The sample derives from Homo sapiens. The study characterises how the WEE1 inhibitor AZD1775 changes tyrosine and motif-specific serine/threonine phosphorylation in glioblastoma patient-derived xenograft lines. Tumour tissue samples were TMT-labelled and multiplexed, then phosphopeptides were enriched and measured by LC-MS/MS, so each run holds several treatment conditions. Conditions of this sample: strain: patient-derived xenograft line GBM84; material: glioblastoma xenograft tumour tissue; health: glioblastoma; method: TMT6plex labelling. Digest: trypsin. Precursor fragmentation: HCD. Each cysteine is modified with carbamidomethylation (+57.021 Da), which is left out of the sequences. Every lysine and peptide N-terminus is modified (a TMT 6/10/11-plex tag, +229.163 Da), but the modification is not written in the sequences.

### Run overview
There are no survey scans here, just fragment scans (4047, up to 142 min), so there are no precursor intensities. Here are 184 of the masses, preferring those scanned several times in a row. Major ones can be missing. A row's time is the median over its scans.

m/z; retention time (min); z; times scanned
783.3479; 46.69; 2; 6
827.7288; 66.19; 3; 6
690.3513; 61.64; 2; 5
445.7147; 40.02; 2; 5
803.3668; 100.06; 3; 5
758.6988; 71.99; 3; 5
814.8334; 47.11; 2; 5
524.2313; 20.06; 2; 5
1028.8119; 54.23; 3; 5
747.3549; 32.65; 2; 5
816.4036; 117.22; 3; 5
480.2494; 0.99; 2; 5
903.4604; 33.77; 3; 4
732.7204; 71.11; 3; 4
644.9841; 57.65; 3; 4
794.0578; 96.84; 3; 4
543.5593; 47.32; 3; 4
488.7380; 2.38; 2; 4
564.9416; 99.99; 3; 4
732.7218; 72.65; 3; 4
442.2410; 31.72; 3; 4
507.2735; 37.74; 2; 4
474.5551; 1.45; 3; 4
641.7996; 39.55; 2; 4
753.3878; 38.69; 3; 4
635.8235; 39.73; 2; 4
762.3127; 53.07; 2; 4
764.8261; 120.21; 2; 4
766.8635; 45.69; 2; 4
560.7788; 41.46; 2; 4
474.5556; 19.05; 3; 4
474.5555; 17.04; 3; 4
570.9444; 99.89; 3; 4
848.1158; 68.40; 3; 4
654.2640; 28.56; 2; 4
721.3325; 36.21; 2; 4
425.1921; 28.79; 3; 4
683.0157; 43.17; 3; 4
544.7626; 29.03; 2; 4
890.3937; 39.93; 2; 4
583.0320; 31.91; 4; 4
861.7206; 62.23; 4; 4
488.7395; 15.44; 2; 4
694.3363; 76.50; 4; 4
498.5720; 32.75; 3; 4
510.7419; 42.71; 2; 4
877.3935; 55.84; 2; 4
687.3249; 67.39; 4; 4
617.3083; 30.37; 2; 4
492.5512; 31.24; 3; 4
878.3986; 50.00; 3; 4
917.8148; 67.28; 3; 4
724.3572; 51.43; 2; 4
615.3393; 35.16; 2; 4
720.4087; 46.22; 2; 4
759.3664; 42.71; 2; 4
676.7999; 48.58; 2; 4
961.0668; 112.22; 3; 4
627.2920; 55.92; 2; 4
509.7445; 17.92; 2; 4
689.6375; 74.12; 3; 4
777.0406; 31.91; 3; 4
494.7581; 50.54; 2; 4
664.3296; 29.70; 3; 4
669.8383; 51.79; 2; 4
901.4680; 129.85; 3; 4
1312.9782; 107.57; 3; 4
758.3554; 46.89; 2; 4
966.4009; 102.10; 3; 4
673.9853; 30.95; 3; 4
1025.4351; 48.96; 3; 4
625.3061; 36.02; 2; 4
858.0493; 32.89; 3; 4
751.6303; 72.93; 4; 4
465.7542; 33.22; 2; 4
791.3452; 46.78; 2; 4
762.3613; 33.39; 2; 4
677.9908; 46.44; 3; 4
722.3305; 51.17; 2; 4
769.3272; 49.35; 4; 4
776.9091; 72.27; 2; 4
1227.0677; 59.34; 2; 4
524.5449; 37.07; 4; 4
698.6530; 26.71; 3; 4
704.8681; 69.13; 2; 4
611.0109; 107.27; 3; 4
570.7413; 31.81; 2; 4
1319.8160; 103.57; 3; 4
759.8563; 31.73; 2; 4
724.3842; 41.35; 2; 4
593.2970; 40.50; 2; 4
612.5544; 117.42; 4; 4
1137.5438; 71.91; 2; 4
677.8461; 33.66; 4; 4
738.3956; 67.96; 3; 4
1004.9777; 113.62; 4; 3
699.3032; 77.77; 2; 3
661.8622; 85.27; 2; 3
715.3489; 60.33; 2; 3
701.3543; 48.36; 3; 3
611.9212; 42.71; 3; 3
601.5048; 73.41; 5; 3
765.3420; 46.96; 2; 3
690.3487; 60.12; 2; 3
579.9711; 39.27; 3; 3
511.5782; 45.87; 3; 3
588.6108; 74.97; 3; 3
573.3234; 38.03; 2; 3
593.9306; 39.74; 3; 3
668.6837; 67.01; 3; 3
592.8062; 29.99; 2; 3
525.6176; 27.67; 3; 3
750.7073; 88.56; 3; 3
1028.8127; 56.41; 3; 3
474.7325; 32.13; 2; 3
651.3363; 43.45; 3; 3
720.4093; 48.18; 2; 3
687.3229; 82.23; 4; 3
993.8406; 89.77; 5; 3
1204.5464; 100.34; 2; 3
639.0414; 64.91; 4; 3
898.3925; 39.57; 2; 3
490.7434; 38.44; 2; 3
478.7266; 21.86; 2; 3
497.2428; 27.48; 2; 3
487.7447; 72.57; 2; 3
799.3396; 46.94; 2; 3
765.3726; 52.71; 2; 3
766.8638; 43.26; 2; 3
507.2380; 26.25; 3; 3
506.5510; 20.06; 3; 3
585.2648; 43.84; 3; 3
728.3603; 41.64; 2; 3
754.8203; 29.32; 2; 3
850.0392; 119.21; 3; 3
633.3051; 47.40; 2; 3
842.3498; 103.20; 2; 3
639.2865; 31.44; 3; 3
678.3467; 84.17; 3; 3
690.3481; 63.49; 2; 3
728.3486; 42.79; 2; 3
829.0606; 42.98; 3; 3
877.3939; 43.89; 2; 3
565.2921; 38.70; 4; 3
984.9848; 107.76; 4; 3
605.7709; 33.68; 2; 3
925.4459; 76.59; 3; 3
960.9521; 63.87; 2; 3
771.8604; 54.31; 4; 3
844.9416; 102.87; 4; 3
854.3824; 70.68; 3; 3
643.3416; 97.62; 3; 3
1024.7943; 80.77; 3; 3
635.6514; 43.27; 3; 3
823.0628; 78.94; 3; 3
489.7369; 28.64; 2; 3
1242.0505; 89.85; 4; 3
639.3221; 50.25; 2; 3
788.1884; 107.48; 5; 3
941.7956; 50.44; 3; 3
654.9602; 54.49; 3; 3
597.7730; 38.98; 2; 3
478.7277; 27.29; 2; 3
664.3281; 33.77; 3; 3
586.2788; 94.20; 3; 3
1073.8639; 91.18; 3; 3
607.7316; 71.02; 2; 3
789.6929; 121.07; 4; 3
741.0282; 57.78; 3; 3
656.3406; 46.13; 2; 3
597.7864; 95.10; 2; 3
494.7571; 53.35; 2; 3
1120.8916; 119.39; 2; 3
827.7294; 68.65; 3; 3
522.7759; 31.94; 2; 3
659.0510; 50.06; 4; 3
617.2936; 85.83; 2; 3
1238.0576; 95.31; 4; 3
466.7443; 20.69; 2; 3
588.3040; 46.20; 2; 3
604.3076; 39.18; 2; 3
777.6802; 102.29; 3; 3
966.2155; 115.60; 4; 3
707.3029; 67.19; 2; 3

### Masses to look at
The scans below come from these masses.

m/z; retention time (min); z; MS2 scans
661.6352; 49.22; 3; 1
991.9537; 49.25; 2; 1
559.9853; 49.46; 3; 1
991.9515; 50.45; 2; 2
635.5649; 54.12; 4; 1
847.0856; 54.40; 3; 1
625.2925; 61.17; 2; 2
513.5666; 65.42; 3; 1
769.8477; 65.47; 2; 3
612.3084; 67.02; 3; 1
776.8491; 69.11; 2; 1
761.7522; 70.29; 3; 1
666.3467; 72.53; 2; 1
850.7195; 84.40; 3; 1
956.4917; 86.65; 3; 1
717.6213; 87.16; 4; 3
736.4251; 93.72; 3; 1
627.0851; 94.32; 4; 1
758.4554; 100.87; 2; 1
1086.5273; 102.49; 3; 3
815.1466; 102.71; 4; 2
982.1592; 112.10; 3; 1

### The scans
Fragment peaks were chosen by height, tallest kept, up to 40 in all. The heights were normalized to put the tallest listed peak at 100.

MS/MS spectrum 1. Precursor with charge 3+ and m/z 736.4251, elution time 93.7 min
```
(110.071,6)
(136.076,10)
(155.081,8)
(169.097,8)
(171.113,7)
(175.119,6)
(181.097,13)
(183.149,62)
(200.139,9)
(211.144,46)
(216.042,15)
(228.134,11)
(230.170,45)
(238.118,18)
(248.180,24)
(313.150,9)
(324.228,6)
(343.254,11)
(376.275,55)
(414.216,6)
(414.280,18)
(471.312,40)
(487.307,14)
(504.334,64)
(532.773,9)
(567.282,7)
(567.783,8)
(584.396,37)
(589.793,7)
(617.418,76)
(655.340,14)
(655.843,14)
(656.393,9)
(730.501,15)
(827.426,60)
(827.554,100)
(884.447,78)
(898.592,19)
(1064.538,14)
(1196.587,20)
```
Matched peaks: imm(Y) at 136.076; int(GP) at 155.081; int(AP) at 169.097; int(PI-28) at 183.149; int(NI-28) at 200.139; int(PI) at 211.144; imm(Y(ph)) at 216.042; int(NI) at 228.134; intact tag at 230.170; int(PTN) at 313.150; int(PII) at 324.228; b1 at 343.254; y1 at 376.275; y5(2+) at 414.280; b2 at 471.312; y2-17 at 487.307; y2 at 504.334; b3 at 584.396; y3 at 617.418; y4 at 730.501; b4 at 827.426; y5 at 827.554; b5 at 884.447; y6 at 898.592; b7-18 at 1064.538; b8 at 1196.587
What it could be: {"LQLY(+79.97)GPTNIAPIIQK": "99%"}

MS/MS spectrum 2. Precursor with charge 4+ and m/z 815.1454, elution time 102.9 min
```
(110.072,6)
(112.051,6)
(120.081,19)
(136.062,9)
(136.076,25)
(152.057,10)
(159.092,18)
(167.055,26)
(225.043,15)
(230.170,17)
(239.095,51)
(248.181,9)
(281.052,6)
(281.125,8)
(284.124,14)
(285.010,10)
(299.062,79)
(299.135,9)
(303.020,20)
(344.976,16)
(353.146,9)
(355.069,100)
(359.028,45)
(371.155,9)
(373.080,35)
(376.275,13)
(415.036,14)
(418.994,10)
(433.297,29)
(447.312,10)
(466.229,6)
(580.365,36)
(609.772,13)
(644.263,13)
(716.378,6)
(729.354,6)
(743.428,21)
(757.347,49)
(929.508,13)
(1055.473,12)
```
Matched peaks: imm(F) at 120.081; imm(Y) at 136.076; imm(W) at 159.092; intact tag at 230.170; int(PSN-18) at 281.125; int(PAD) at 284.124; int(PSN) at 299.135; int(PADS) at 371.155; y1 at 376.275; y2 at 433.297; y3 at 580.365; b3 at 644.263; a4 at 729.354; y4 at 743.428; b4 at 757.347; y5 at 929.508; b7 at 1055.473
What it could be: {"NGY(+79.97)IPSNYVAPADSIQAEEWYFGK": "90%"}

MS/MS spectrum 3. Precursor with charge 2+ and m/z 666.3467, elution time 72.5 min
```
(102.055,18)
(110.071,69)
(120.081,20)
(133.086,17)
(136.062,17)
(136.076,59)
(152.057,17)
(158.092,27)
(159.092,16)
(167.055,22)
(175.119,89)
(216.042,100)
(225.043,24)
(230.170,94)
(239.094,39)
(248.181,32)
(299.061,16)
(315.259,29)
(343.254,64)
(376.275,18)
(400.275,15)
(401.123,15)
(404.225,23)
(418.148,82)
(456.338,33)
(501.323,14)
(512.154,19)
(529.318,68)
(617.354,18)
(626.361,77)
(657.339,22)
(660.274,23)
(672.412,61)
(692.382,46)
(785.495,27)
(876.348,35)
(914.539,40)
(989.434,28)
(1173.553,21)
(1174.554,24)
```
Matched peaks: imm(E) at 102.055; imm(Y) at 136.076; y1-17 at 158.092; y1 at 175.119; imm(Y(ph)) at 216.042; intact tag at 230.170; a1 at 315.259; b1 at 343.254; y2-17 at 401.123; y2 at 418.148; b2 at 456.338; prec-98(2+) at 617.354; prec-18(2+) at 657.339; y4 at 660.274; b4 at 672.412; b5 at 785.495; y6 at 876.348; b6 at 914.539; y7 at 989.434
What it could be: {"LISEIEY(+79.97)R": "99%"}

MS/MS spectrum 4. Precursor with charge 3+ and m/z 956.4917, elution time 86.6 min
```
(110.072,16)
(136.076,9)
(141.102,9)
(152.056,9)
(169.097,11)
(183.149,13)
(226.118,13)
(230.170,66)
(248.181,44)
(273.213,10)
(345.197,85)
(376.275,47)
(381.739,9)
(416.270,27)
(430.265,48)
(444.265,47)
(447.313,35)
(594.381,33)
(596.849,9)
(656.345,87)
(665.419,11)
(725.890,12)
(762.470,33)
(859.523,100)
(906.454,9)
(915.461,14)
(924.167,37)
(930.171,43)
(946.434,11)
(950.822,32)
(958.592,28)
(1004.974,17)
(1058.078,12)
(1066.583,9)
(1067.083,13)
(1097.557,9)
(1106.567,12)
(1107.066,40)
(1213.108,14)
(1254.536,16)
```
Matched peaks: imm(Y) at 136.076; int(PA-28) at 141.102; int(PA) at 169.097; intact tag at 230.170; b1 at 345.197; y1 at 376.275; y5(2+) at 381.739; a2 at 416.270; y6(2+) at 430.265; b2 at 444.265; y2 at 447.313; y3 at 594.381; b9(2+) at 596.849; b4 at 656.345; y4 at 665.419; b11(2+) at 725.890; y5 at 762.470; y6 at 859.523; b14-18(2+) at 946.434; prec-17(3+) at 950.822; y7 at 958.592; b15(2+) at 1004.974; y17-18(2+) at 1097.557; y17(2+) at 1106.567
What it could be: {"DVPDGPLLREETY(+79.97)DVPPAFAK": "90%", "DVPDGPLLREET(+79.97)YDVPPAFAK": "5%"}
Too few site-determining ions to place the modification firmly.

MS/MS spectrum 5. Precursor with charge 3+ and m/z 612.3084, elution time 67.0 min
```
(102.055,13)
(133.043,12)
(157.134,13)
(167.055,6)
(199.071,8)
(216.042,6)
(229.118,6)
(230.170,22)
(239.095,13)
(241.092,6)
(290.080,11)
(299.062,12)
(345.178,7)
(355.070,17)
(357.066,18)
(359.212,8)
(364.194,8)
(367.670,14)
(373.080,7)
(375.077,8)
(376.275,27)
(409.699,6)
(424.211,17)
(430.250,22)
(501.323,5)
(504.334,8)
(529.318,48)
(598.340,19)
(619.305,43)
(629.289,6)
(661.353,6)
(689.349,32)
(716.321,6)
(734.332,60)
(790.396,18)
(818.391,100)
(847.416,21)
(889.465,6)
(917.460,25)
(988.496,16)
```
Matched peaks: imm(E) at 102.055; imm(C(cam)) at 133.043; imm(Y(ph)) at 216.042; int(EV) at 229.118; intact tag at 230.170; int(CE) at 290.080; b1 at 359.212; y3(2+) at 367.670; y1 at 376.275; y4(2+) at 424.211; b2 at 430.250; a3 at 501.323; b3 at 529.318; y2 at 619.305; a4 at 661.353; b4 at 689.349; y3-18 at 716.321; y3 at 734.332; a5 at 790.396; b5 at 818.391; y4 at 847.416; a6 at 889.465; b6 at 917.460; b7 at 988.496
What it could be: {"EAVCEVALDY(+79.97)K": "99%"}

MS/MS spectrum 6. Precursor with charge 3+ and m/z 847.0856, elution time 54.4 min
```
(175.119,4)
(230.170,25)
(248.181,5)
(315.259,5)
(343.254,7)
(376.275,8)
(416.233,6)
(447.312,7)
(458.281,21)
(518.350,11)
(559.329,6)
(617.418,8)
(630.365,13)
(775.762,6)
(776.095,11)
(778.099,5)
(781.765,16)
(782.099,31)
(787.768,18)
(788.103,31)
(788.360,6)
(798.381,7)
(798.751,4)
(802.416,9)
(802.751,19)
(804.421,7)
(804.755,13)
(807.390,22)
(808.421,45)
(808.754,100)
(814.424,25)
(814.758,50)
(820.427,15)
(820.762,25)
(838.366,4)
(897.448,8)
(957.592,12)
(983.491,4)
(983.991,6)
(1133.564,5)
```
Matched peaks: intact tag at 230.170; a1 at 315.259; b1 at 343.254; y1 at 376.275; y2 at 447.312; b2 at 458.281; y3 at 518.350; b3 at 559.329; y4 at 617.418; b4 at 630.365; prec-98(3+) at 814.424; prec-98(3+) iso1 at 814.758; y8 at 957.592
What it could be: {"LDTASS(+79.97)NGY(+79.97)QRPGSVVAAK": "45%", "LDTAS(+79.97)SNGY(+79.97)QRPGSVVAAK": "40%", "LDTAS(+79.97)S(+79.97)NGYQRPGSVVAAK": "10%"}
Too few site-determining ions to place the modification firmly.

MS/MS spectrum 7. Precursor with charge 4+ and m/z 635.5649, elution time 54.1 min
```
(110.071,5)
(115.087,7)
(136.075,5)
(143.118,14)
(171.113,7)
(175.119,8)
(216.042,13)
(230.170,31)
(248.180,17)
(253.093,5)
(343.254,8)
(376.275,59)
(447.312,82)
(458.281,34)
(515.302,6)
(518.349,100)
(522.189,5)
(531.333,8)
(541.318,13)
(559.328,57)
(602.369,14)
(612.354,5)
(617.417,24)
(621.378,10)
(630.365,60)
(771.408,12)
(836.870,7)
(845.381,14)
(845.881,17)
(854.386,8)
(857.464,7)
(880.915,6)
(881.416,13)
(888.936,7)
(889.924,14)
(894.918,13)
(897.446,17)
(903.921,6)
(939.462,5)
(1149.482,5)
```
Matched peaks: imm(Y) at 136.075; int(VA-28) at 143.118; int(VA) at 171.113; imm(Y(ph)) at 216.042; intact tag at 230.170; b1 at 343.254; y1 at 376.275; y2 at 447.312; b2 at 458.281; y3 at 518.349; a3 at 531.333; b3-18 at 541.318; b3 at 559.328; a4 at 602.369; b4-18 at 612.354; y4 at 617.417; y10(2+) at 621.378; b4 at 630.365; y12(2+) at 771.408
What it could be: {"LDTASS(+79.97)NGY(+79.97)QRPGSVVAAK": "65%", "LDTAS(+79.97)SNGY(+79.97)QRPGSVVAAK": "20%", "another sequence or form": "15%"}
Too few site-determining ions to place the modification firmly.

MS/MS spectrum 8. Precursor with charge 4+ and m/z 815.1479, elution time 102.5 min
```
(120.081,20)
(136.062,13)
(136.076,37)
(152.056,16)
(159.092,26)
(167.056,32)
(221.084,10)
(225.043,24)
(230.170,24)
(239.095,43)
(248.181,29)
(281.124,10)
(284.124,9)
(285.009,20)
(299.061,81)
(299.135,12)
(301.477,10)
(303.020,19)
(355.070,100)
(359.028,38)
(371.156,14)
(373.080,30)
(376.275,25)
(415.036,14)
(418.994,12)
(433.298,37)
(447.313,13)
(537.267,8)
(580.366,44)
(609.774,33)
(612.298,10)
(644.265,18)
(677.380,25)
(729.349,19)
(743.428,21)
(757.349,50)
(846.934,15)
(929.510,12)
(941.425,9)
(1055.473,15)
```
The same precursor as scan 2 and at about the same time. Recurring here: scan 2's b3, b4, b7, y1, y2, y3, y4 and y5.
Matched peaks: imm(F) at 120.081; imm(Y) at 136.076; imm(W) at 159.092; intact tag at 230.170; int(PSN-18) at 281.124; int(PAD) at 284.124; int(PSN) at 299.135; int(PADS) at 371.156; y1 at 376.275; y2 at 433.298; y3 at 580.366; int(PADSIQ) at 612.298; b3 at 644.265; a4 at 729.349; y4 at 743.428; b4 at 757.349; y5 at 929.510; b6 at 941.425; b7 at 1055.473
What it could be: {"NGY(+79.97)IPSNYVAPADSIQAEEWYFGK": "90%"}

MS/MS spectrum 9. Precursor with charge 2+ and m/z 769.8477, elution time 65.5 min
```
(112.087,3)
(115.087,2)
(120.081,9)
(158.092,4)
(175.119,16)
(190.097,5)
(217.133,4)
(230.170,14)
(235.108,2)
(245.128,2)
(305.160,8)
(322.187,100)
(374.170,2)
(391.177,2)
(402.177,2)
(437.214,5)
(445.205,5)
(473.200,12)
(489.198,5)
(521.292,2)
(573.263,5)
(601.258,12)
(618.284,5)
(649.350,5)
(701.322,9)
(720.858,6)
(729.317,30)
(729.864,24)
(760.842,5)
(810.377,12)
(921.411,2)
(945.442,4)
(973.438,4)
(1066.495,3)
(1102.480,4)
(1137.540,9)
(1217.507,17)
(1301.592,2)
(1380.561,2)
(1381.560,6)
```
Matched peaks: imm(R-17) at 112.087; imm(F) at 120.081; y1-17 at 158.092; y1 at 175.119; int(PF-28) at 217.133; intact tag at 230.170; int(PF) at 245.128; y2-17 at 305.160; y2 at 322.187; int(PFE) at 374.170; y3 at 437.214; a1 at 445.205; b1 at 473.200; int(PFED) at 489.198; a2 at 573.263; b2 at 601.258; a3 at 701.322; prec-98(2+) at 720.858; b3 at 729.317; prec-18(2+) at 760.842; y6 at 810.377; y7-17 at 921.411; a5 at 945.442; b5 at 973.438; y8 at 1066.495; b6 at 1102.480; b7 at 1217.507
What it could be: {"Y(+79.97)QQPFEDFR": "99%"}

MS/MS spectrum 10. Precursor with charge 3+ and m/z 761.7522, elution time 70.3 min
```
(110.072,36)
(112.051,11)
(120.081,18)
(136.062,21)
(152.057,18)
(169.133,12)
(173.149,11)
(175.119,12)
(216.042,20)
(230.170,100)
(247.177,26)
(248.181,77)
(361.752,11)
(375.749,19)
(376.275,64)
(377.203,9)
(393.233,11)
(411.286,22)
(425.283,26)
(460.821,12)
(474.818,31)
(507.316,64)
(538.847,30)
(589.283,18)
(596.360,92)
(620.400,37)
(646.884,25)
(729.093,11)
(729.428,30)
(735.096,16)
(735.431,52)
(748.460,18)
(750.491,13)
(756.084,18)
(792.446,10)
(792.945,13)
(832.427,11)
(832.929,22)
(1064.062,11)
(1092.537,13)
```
Matched peaks: imm(Y(ph)) at 216.042; intact tag at 230.170; b2(2+) at 375.749; y1 at 376.275; b1 at 393.233; b3(2+) at 425.283; b4(2+) at 474.818; y2 at 507.316; b5(2+) at 538.847; b6(2+) at 596.360; y3 at 620.400; b7(2+) at 646.884; prec-98(3+) at 729.093; y4 at 748.460; b2 at 750.491; b9(2+) at 832.427; y6 at 1092.537
What it could be: {"YKVVQDTY(+79.97)QIMK": "99%"}

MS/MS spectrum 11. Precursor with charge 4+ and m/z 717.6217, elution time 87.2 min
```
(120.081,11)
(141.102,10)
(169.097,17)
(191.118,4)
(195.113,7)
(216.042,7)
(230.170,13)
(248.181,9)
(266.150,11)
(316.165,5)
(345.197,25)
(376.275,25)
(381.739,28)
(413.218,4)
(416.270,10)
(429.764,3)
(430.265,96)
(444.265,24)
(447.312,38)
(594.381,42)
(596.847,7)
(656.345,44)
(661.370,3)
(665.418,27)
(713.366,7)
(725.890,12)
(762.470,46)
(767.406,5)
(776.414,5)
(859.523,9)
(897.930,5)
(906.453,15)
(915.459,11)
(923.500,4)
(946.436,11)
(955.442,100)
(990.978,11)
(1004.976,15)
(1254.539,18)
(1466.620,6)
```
The same neutral mass as scan 4, in a different charge state. Recurring here: scan 4's y1, y2, y3, y4, y5, y5(2+), y6 and y6(2+).
Matched peaks: imm(F) at 120.081; int(PA-28) at 141.102; int(PA) at 169.097; int(PP) at 195.113; imm(Y(ph)) at 216.042; intact tag at 230.170; int(PPA) at 266.150; int(PAF) at 316.165; b1 at 345.197; y1 at 376.275; y5(2+) at 381.739; int(PPAF) at 413.218; a2 at 416.270; y6(2+) at 430.265; b2 at 444.265; y2 at 447.312; y3 at 594.381; b9(2+) at 596.847; b4 at 656.345; b10(2+) at 661.370; y4 at 665.418; b5 at 713.366; b11(2+) at 725.890; y5 at 762.470; b12-18(2+) at 767.406; b12(2+) at 776.414; y6 at 859.523; b13(2+) at 897.930; b7 at 923.500; b14-18(2+) at 946.436; b14(2+) at 955.442; b15(2+) at 1004.976
What it could be: {"DVPDGPLLREETY(+79.97)DVPPAFAK": "85%", "DVPDGPLLREET(+79.97)YDVPPAFAK": "15%"}
Too few site-determining ions to place the modification firmly.

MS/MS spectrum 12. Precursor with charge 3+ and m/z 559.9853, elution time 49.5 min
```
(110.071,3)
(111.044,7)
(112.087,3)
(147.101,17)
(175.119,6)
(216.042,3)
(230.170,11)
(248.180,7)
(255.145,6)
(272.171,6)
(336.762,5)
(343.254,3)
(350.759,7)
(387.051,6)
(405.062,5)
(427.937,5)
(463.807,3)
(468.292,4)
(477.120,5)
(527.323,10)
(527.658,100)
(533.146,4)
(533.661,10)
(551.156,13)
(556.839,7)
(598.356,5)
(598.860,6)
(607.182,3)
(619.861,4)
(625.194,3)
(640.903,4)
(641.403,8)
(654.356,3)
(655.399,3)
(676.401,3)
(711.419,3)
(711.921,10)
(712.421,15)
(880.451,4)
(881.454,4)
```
Matched peaks: imm(R-17) at 112.087; y1 at 175.119; intact tag at 230.170; y2-17 at 255.145; y2 at 272.171; b1 at 343.254; b2(2+) at 350.759; b4(2+) at 463.807; y4-98 at 468.292; prec-98(3+) at 527.323; b6(2+) at 556.839; b7-98(2+) at 598.356; b7-98(2+) iso1 at 598.860; y6-98 at 654.356; y8-98 at 880.451; y8-98 iso1 at 881.454
What it could be: {"LKPEADT(+79.97)LPR": "99%"}

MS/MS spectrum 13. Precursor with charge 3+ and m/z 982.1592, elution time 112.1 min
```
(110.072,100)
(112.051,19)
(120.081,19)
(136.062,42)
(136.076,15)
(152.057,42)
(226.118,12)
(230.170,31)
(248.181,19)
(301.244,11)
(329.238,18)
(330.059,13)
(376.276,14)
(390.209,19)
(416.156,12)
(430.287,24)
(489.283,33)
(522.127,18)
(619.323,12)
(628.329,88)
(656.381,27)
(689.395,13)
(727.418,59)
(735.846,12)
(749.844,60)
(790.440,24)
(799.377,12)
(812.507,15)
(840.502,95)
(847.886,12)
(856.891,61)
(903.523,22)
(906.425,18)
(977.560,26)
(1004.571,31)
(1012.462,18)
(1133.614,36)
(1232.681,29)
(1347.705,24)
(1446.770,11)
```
Matched peaks: imm(H) at 110.072; imm(Y) at 136.076; intact tag at 230.170; a1 at 301.244; b1 at 329.238; y4 at 390.209; int(HYD) at 416.156; b2 at 430.287; int(YDY(+79.97)) at 522.127; b9-18(2+) at 619.323; b9(2+) at 628.329; b4 at 656.381; y7 at 689.395; b5 at 727.418; b10(2+) at 749.844; y8 at 790.440; b11(2+) at 799.377; a6 at 812.507; b6 at 840.502; b12-18(2+) at 847.886; b12(2+) at 856.891; y9 at 903.523; b13(2+) at 906.425; b7 at 977.560; y10 at 1004.571; b15-18(2+) at 1012.462; y11 at 1133.614; y12 at 1232.681; y13 at 1347.705; y14 at 1446.770
What it could be: {"VTPEALHYDY(+79.97)VDVETLTSIVSAGR": "90%", "VTPEALHY(+79.97)DYVDVETLTSIVSAGR": "10%"}
Too few site-determining ions to place the modification firmly.

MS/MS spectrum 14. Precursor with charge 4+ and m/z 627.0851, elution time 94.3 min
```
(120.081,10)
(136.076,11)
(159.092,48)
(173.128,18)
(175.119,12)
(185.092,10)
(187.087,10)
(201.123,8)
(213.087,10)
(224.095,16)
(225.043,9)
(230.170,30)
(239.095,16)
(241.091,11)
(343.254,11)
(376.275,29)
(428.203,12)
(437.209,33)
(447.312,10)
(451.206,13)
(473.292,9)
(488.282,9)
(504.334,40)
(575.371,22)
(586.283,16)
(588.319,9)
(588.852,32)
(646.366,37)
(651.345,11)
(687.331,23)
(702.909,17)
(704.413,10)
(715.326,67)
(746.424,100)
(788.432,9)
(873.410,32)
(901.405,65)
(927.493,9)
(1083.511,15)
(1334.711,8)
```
Matched peaks: imm(Y) at 136.076; imm(W) at 159.092; int(IS-28) at 173.128; int(IS) at 201.123; intact tag at 230.170; b1 at 343.254; y1 at 376.275; y2 at 447.312; int(DK) at 473.292; y3 at 504.334; y4 at 575.371; b2 at 586.283; int(DKD) at 588.319; y7(2+) at 588.852; y8(2+) at 646.366; a3 at 687.331; y9(2+) at 702.909; y5 at 704.413; b3 at 715.326; y10(2+) at 746.424; a4 at 873.410; b4 at 901.405; b6-18 at 1083.511
What it could be: {"LY(+79.97)EWISIDKDEAGAK": "99%"}

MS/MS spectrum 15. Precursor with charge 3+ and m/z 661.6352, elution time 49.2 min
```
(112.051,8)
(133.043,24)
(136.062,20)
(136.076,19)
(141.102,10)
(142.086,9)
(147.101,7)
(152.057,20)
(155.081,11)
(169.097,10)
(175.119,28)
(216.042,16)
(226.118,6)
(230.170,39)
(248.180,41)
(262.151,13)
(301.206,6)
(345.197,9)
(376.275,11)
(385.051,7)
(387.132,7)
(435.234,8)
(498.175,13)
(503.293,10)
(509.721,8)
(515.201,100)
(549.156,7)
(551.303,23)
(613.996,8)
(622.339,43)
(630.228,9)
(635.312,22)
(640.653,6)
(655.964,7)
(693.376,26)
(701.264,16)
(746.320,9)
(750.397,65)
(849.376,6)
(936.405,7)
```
Matched peaks: imm(Y) at 136.076; int(PA-28) at 141.102; int(GP) at 155.081; int(PA) at 169.097; y1 at 175.119; imm(Y(ph)) at 216.042; int(AGP) at 226.118; intact tag at 230.170; b1 at 301.206; y3-17 at 498.175; y3 at 515.201; b3 at 551.303; b4 at 622.339; y4 at 630.228; b5 at 693.376; y5 at 701.264; b6 at 750.397
What it could be: {"ASYAAGPASNYADPY(+79.97)R": "99%"}

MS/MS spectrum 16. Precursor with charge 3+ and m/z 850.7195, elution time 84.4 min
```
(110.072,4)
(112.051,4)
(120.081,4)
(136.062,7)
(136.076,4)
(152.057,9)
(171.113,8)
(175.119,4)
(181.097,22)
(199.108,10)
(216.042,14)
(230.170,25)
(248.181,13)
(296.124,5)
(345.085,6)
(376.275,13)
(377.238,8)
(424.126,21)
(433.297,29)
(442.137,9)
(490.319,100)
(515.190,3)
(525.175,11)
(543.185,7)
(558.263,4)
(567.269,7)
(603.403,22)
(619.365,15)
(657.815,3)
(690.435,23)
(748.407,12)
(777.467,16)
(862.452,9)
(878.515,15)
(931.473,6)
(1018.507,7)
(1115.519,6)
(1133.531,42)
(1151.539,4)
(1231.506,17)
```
Matched peaks: imm(F) at 120.081; imm(Y) at 136.076; int(LG) at 171.113; int(PT-18) at 181.097; int(PT) at 199.108; imm(Y(ph)) at 216.042; intact tag at 230.170; int(TY(+79.97)) at 345.085; y1 at 376.275; b1 at 377.238; int(PTY(+79.97)-18) at 424.126; y2 at 433.297; int(PTY(+79.97)) at 442.137; b2 at 490.319; int(PTY(+79.97)T) at 543.185; y4 at 603.403; b3 at 619.365; y5 at 690.435; b4 at 748.407; y6 at 777.467; b5 at 862.452; y7 at 878.515; b6-98 at 931.473; b7-98 at 1018.507; b8-98 at 1133.531; b8 at 1231.506
What it could be: {"FLEENS(+79.97)SDPTY(+79.97)TSSLGGK": "60%", "FLEENSS(+79.97)DPTY(+79.97)TSSLGGK": "30%"}
Too few site-determining ions to place the modification firmly.

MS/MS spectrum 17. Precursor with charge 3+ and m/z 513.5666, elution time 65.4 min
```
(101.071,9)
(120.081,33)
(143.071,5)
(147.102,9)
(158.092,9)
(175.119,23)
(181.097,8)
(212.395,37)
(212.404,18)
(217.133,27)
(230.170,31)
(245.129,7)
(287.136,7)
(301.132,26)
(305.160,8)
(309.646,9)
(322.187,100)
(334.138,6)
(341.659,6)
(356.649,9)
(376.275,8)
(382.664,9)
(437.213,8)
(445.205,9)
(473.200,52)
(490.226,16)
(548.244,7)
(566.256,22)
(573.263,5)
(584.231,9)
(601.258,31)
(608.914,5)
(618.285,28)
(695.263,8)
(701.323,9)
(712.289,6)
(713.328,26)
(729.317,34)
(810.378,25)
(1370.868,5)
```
Same neutral mass as scan 9, at another charge and at about the same time. The peaks in common include scan 9's b1, b2, b3, y1, y2, y3 and y6.
Matched peaks: imm(Q) at 101.071; imm(F) at 120.081; y1-17 at 158.092; y1 at 175.119; int(PF-28) at 217.133; intact tag at 230.170; int(PF) at 245.129; y2-17 at 305.160; y2 at 322.187; y3 at 437.213; a1 at 445.205; b1 at 473.200; y4-18 at 548.244; y4 at 566.256; a2 at 573.263; b2-17 at 584.231; b2 at 601.258; a3 at 701.323; b3-17 at 712.289; y5 at 713.328; b3 at 729.317; y6 at 810.378
What it could be: {"Y(+79.97)QQPFEDFR": "99%"}

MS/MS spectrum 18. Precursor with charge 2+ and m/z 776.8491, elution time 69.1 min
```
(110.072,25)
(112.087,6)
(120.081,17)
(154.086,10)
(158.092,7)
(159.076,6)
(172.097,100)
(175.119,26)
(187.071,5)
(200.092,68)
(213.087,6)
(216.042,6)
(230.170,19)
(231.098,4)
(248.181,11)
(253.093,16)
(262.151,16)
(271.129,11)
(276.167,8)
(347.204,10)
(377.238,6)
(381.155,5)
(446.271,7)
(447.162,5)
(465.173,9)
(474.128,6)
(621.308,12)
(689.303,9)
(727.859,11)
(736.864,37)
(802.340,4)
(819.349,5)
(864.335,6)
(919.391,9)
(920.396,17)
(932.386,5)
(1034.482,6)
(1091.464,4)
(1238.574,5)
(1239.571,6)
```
Matched peaks: imm(R-17) at 112.087; imm(F) at 120.081; y1-17 at 158.092; y1 at 175.119; imm(Y(ph)) at 216.042; intact tag at 230.170; y2 at 262.151; b1 at 377.238; b3 at 621.308; prec-98(2+) at 727.859; b4 at 864.335; y7 at 932.386; b6 at 1091.464
What it could be: {"FEDY(+79.97)LNAESR": "99%"}

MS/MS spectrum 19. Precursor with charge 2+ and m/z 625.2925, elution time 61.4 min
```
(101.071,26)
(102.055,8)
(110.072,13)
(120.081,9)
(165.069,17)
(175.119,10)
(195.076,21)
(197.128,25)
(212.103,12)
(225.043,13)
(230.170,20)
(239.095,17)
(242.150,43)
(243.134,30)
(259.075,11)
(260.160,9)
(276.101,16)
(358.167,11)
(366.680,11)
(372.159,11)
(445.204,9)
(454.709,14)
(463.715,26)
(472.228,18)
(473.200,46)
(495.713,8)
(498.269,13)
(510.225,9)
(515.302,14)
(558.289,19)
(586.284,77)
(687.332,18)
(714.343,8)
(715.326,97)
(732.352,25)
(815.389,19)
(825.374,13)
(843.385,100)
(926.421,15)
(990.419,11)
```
Matched peaks: imm(Q) at 101.071; imm(E) at 102.055; intact tag at 230.170; y2-18 at 242.150; y2-17 at 243.134; y2 at 260.160; int(QM(+15.99)) at 276.101; a1 at 445.204; b1 at 473.200; a2 at 558.289; b2 at 586.284; a3 at 687.332; b3 at 715.326; a4 at 815.389; b4-18 at 825.374; b4 at 843.385; b5-64 at 926.421; b5 at 990.419
What it could be: {"Y(+79.97)LEQM(+15.99)QI": "99%"}

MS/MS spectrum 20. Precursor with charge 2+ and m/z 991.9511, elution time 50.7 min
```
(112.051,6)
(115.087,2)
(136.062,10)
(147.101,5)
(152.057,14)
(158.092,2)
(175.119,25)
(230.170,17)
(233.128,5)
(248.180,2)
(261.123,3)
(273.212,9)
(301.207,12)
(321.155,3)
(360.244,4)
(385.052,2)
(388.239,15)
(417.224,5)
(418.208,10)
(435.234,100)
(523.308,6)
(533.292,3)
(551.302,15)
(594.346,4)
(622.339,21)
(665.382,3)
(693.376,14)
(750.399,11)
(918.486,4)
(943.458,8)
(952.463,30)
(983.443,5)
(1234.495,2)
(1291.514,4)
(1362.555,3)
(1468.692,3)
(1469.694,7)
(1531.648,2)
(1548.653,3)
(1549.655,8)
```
Same neutral mass as scan 15, at another charge, but 2 min later. A modification may sit on another residue here, which would move the fragments between the two sites. Shared peaks include that scan's b1, b3, b4, b5, b6 and y1.
Matched peaks: y1-17 at 158.092; y1 at 175.119; intact tag at 230.170; int(PY-28) at 233.128; int(PY) at 261.123; a1 at 273.212; b1 at 301.207; y2-17 at 321.155; a2 at 360.244; b2 at 388.239; y3-18 at 417.224; y3-17 at 418.208; y3 at 435.234; a3 at 523.308; b3-18 at 533.292; b3 at 551.302; a4 at 594.346; b4 at 622.339; a5 at 665.382; b5 at 693.376; b6 at 750.399; b8 at 918.486; b13 at 1548.653
What it could be: {"ASYAAGPASNY(+79.97)ADPYR": "85%", "ASYAAGPAS(+79.97)NYADPYR": "10%"}
Too few site-determining ions to place the modification firmly.

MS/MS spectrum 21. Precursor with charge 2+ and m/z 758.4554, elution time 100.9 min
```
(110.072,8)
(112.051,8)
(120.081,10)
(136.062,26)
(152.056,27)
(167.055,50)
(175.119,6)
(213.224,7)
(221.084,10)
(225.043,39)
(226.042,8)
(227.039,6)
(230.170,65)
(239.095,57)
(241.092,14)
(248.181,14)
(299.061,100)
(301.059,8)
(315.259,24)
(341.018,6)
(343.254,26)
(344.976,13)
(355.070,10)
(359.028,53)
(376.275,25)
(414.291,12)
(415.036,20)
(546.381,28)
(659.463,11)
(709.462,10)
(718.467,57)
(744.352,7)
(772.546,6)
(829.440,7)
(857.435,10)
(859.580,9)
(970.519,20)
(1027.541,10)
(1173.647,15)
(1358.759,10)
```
Matched peaks: intact tag at 230.170; a1 at 315.259; b1 at 343.254; y1 at 376.275; b2 at 414.291; y3 at 546.381; y4 at 659.463; prec-98(2+) at 709.462; b4 at 744.352; y5 at 772.546; a5 at 829.440; b5 at 857.435; y6 at 859.580; b6 at 970.519; b7 at 1027.541; y8 at 1173.647
What it could be: {"IAY(+79.97)SLLGLK": "99%"}

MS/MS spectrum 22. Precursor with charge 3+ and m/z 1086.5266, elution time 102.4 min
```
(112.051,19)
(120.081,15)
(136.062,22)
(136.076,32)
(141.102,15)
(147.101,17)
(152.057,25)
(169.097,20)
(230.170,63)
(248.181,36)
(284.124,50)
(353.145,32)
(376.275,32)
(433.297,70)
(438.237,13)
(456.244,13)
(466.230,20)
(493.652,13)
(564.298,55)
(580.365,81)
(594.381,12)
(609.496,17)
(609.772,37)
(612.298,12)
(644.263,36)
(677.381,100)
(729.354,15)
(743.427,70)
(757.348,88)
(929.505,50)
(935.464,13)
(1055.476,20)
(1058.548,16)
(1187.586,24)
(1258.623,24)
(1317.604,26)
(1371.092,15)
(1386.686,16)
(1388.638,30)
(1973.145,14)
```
Same neutral mass as scan 8, in a different charge state and at about the same time. The peaks in common include that scan's b3, b4, b7, y1, y2, y3, y4 and y5.
Matched peaks: imm(F) at 120.081; imm(Y) at 136.076; int(AP-28) at 141.102; int(AP) at 169.097; intact tag at 230.170; int(PAD) at 284.124; y1 at 376.275; y2 at 433.297; y3 at 580.365; int(PADSIQ) at 612.298; b3 at 644.263; a4 at 729.354; y4 at 743.427; b4 at 757.348; y5 at 929.505; y14(2+) at 935.464; b7 at 1055.476; y6 at 1058.548; y7 at 1187.586; y8 at 1258.623; b9 at 1317.604; y9 at 1386.686; b10 at 1388.638
What it could be: {"NGY(+79.97)IPSNYVAPADSIQAEEWYFGK": "90%", "NGYIPSNY(+79.97)VAPADSIQAEEWYFGK": "10%"}
Too few site-determining ions to place the modification firmly.

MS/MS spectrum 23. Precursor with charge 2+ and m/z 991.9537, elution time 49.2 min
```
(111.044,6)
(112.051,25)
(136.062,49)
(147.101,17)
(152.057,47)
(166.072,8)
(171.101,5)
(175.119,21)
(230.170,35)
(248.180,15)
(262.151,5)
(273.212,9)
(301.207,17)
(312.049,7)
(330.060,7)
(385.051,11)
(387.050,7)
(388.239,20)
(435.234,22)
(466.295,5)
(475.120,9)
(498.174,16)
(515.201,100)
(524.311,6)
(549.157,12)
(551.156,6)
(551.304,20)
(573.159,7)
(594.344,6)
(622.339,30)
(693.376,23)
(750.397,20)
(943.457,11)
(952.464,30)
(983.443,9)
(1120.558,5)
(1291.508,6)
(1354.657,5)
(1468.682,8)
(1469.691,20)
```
The same precursor as scan 20, but 2 min earlier. A modification may sit on another residue here, which would move the fragments between the two sites. Recurring here: that scan's b1, b2, b3, b4, b5, b6 and y1.
Matched peaks: y1 at 175.119; intact tag at 230.170; a1 at 273.212; b1 at 301.207; b2 at 388.239; y3-17 at 498.174; y3 at 515.201; b3 at 551.304; a4 at 594.344; b4 at 622.339; b5 at 693.376; b6 at 750.397; b13 at 1468.682
What it could be: {"ASYAAGPASNYADPY(+79.97)R": "90%"}

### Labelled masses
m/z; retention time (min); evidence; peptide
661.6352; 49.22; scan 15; ASYAAGPASNYADPY(+79.97)R
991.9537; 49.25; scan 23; ASYAAGPASNYADPY(+79.97)R
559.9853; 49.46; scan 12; LKPEADT(+79.97)LPR
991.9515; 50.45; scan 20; ASYAAGPASNY(+79.97)ADPYR (site uncertain)
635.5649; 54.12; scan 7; LDTASS(+79.97)NGY(+79.97)QRPGSVVAAK (site uncertain)
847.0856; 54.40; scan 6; LDTASS(+79.97)NGY(+79.97)QRPGSVVAAK (site uncertain)
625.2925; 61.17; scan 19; Y(+79.97)LEQM(+15.99)QI
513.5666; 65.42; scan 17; Y(+79.97)QQPFEDFR
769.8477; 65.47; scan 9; Y(+79.97)QQPFEDFR
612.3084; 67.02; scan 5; EAVCEVALDY(+79.97)K
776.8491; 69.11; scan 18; FEDY(+79.97)LNAESR
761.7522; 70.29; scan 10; YKVVQDTY(+79.97)QIMK
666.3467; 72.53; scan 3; LISEIEY(+79.97)R
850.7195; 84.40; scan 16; FLEENS(+79.97)SDPTY(+79.97)TSSLGGK (site uncertain)
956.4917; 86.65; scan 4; DVPDGPLLREETY(+79.97)DVPPAFAK (site uncertain)
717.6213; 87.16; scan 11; DVPDGPLLREETY(+79.97)DVPPAFAK (site uncertain)
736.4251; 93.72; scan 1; LQLY(+79.97)GPTNIAPIIQK
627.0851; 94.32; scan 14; LY(+79.97)EWISIDKDEAGAK
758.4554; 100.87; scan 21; IAY(+79.97)SLLGLK
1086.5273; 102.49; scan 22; NGY(+79.97)IPSNYVAPADSIQAEEWYFGK (site uncertain)
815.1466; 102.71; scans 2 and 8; NGY(+79.97)IPSNYVAPADSIQAEEWYFGK
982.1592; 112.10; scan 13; VTPEALHYDY(+79.97)VDVETLTSIVSAGR (site uncertain)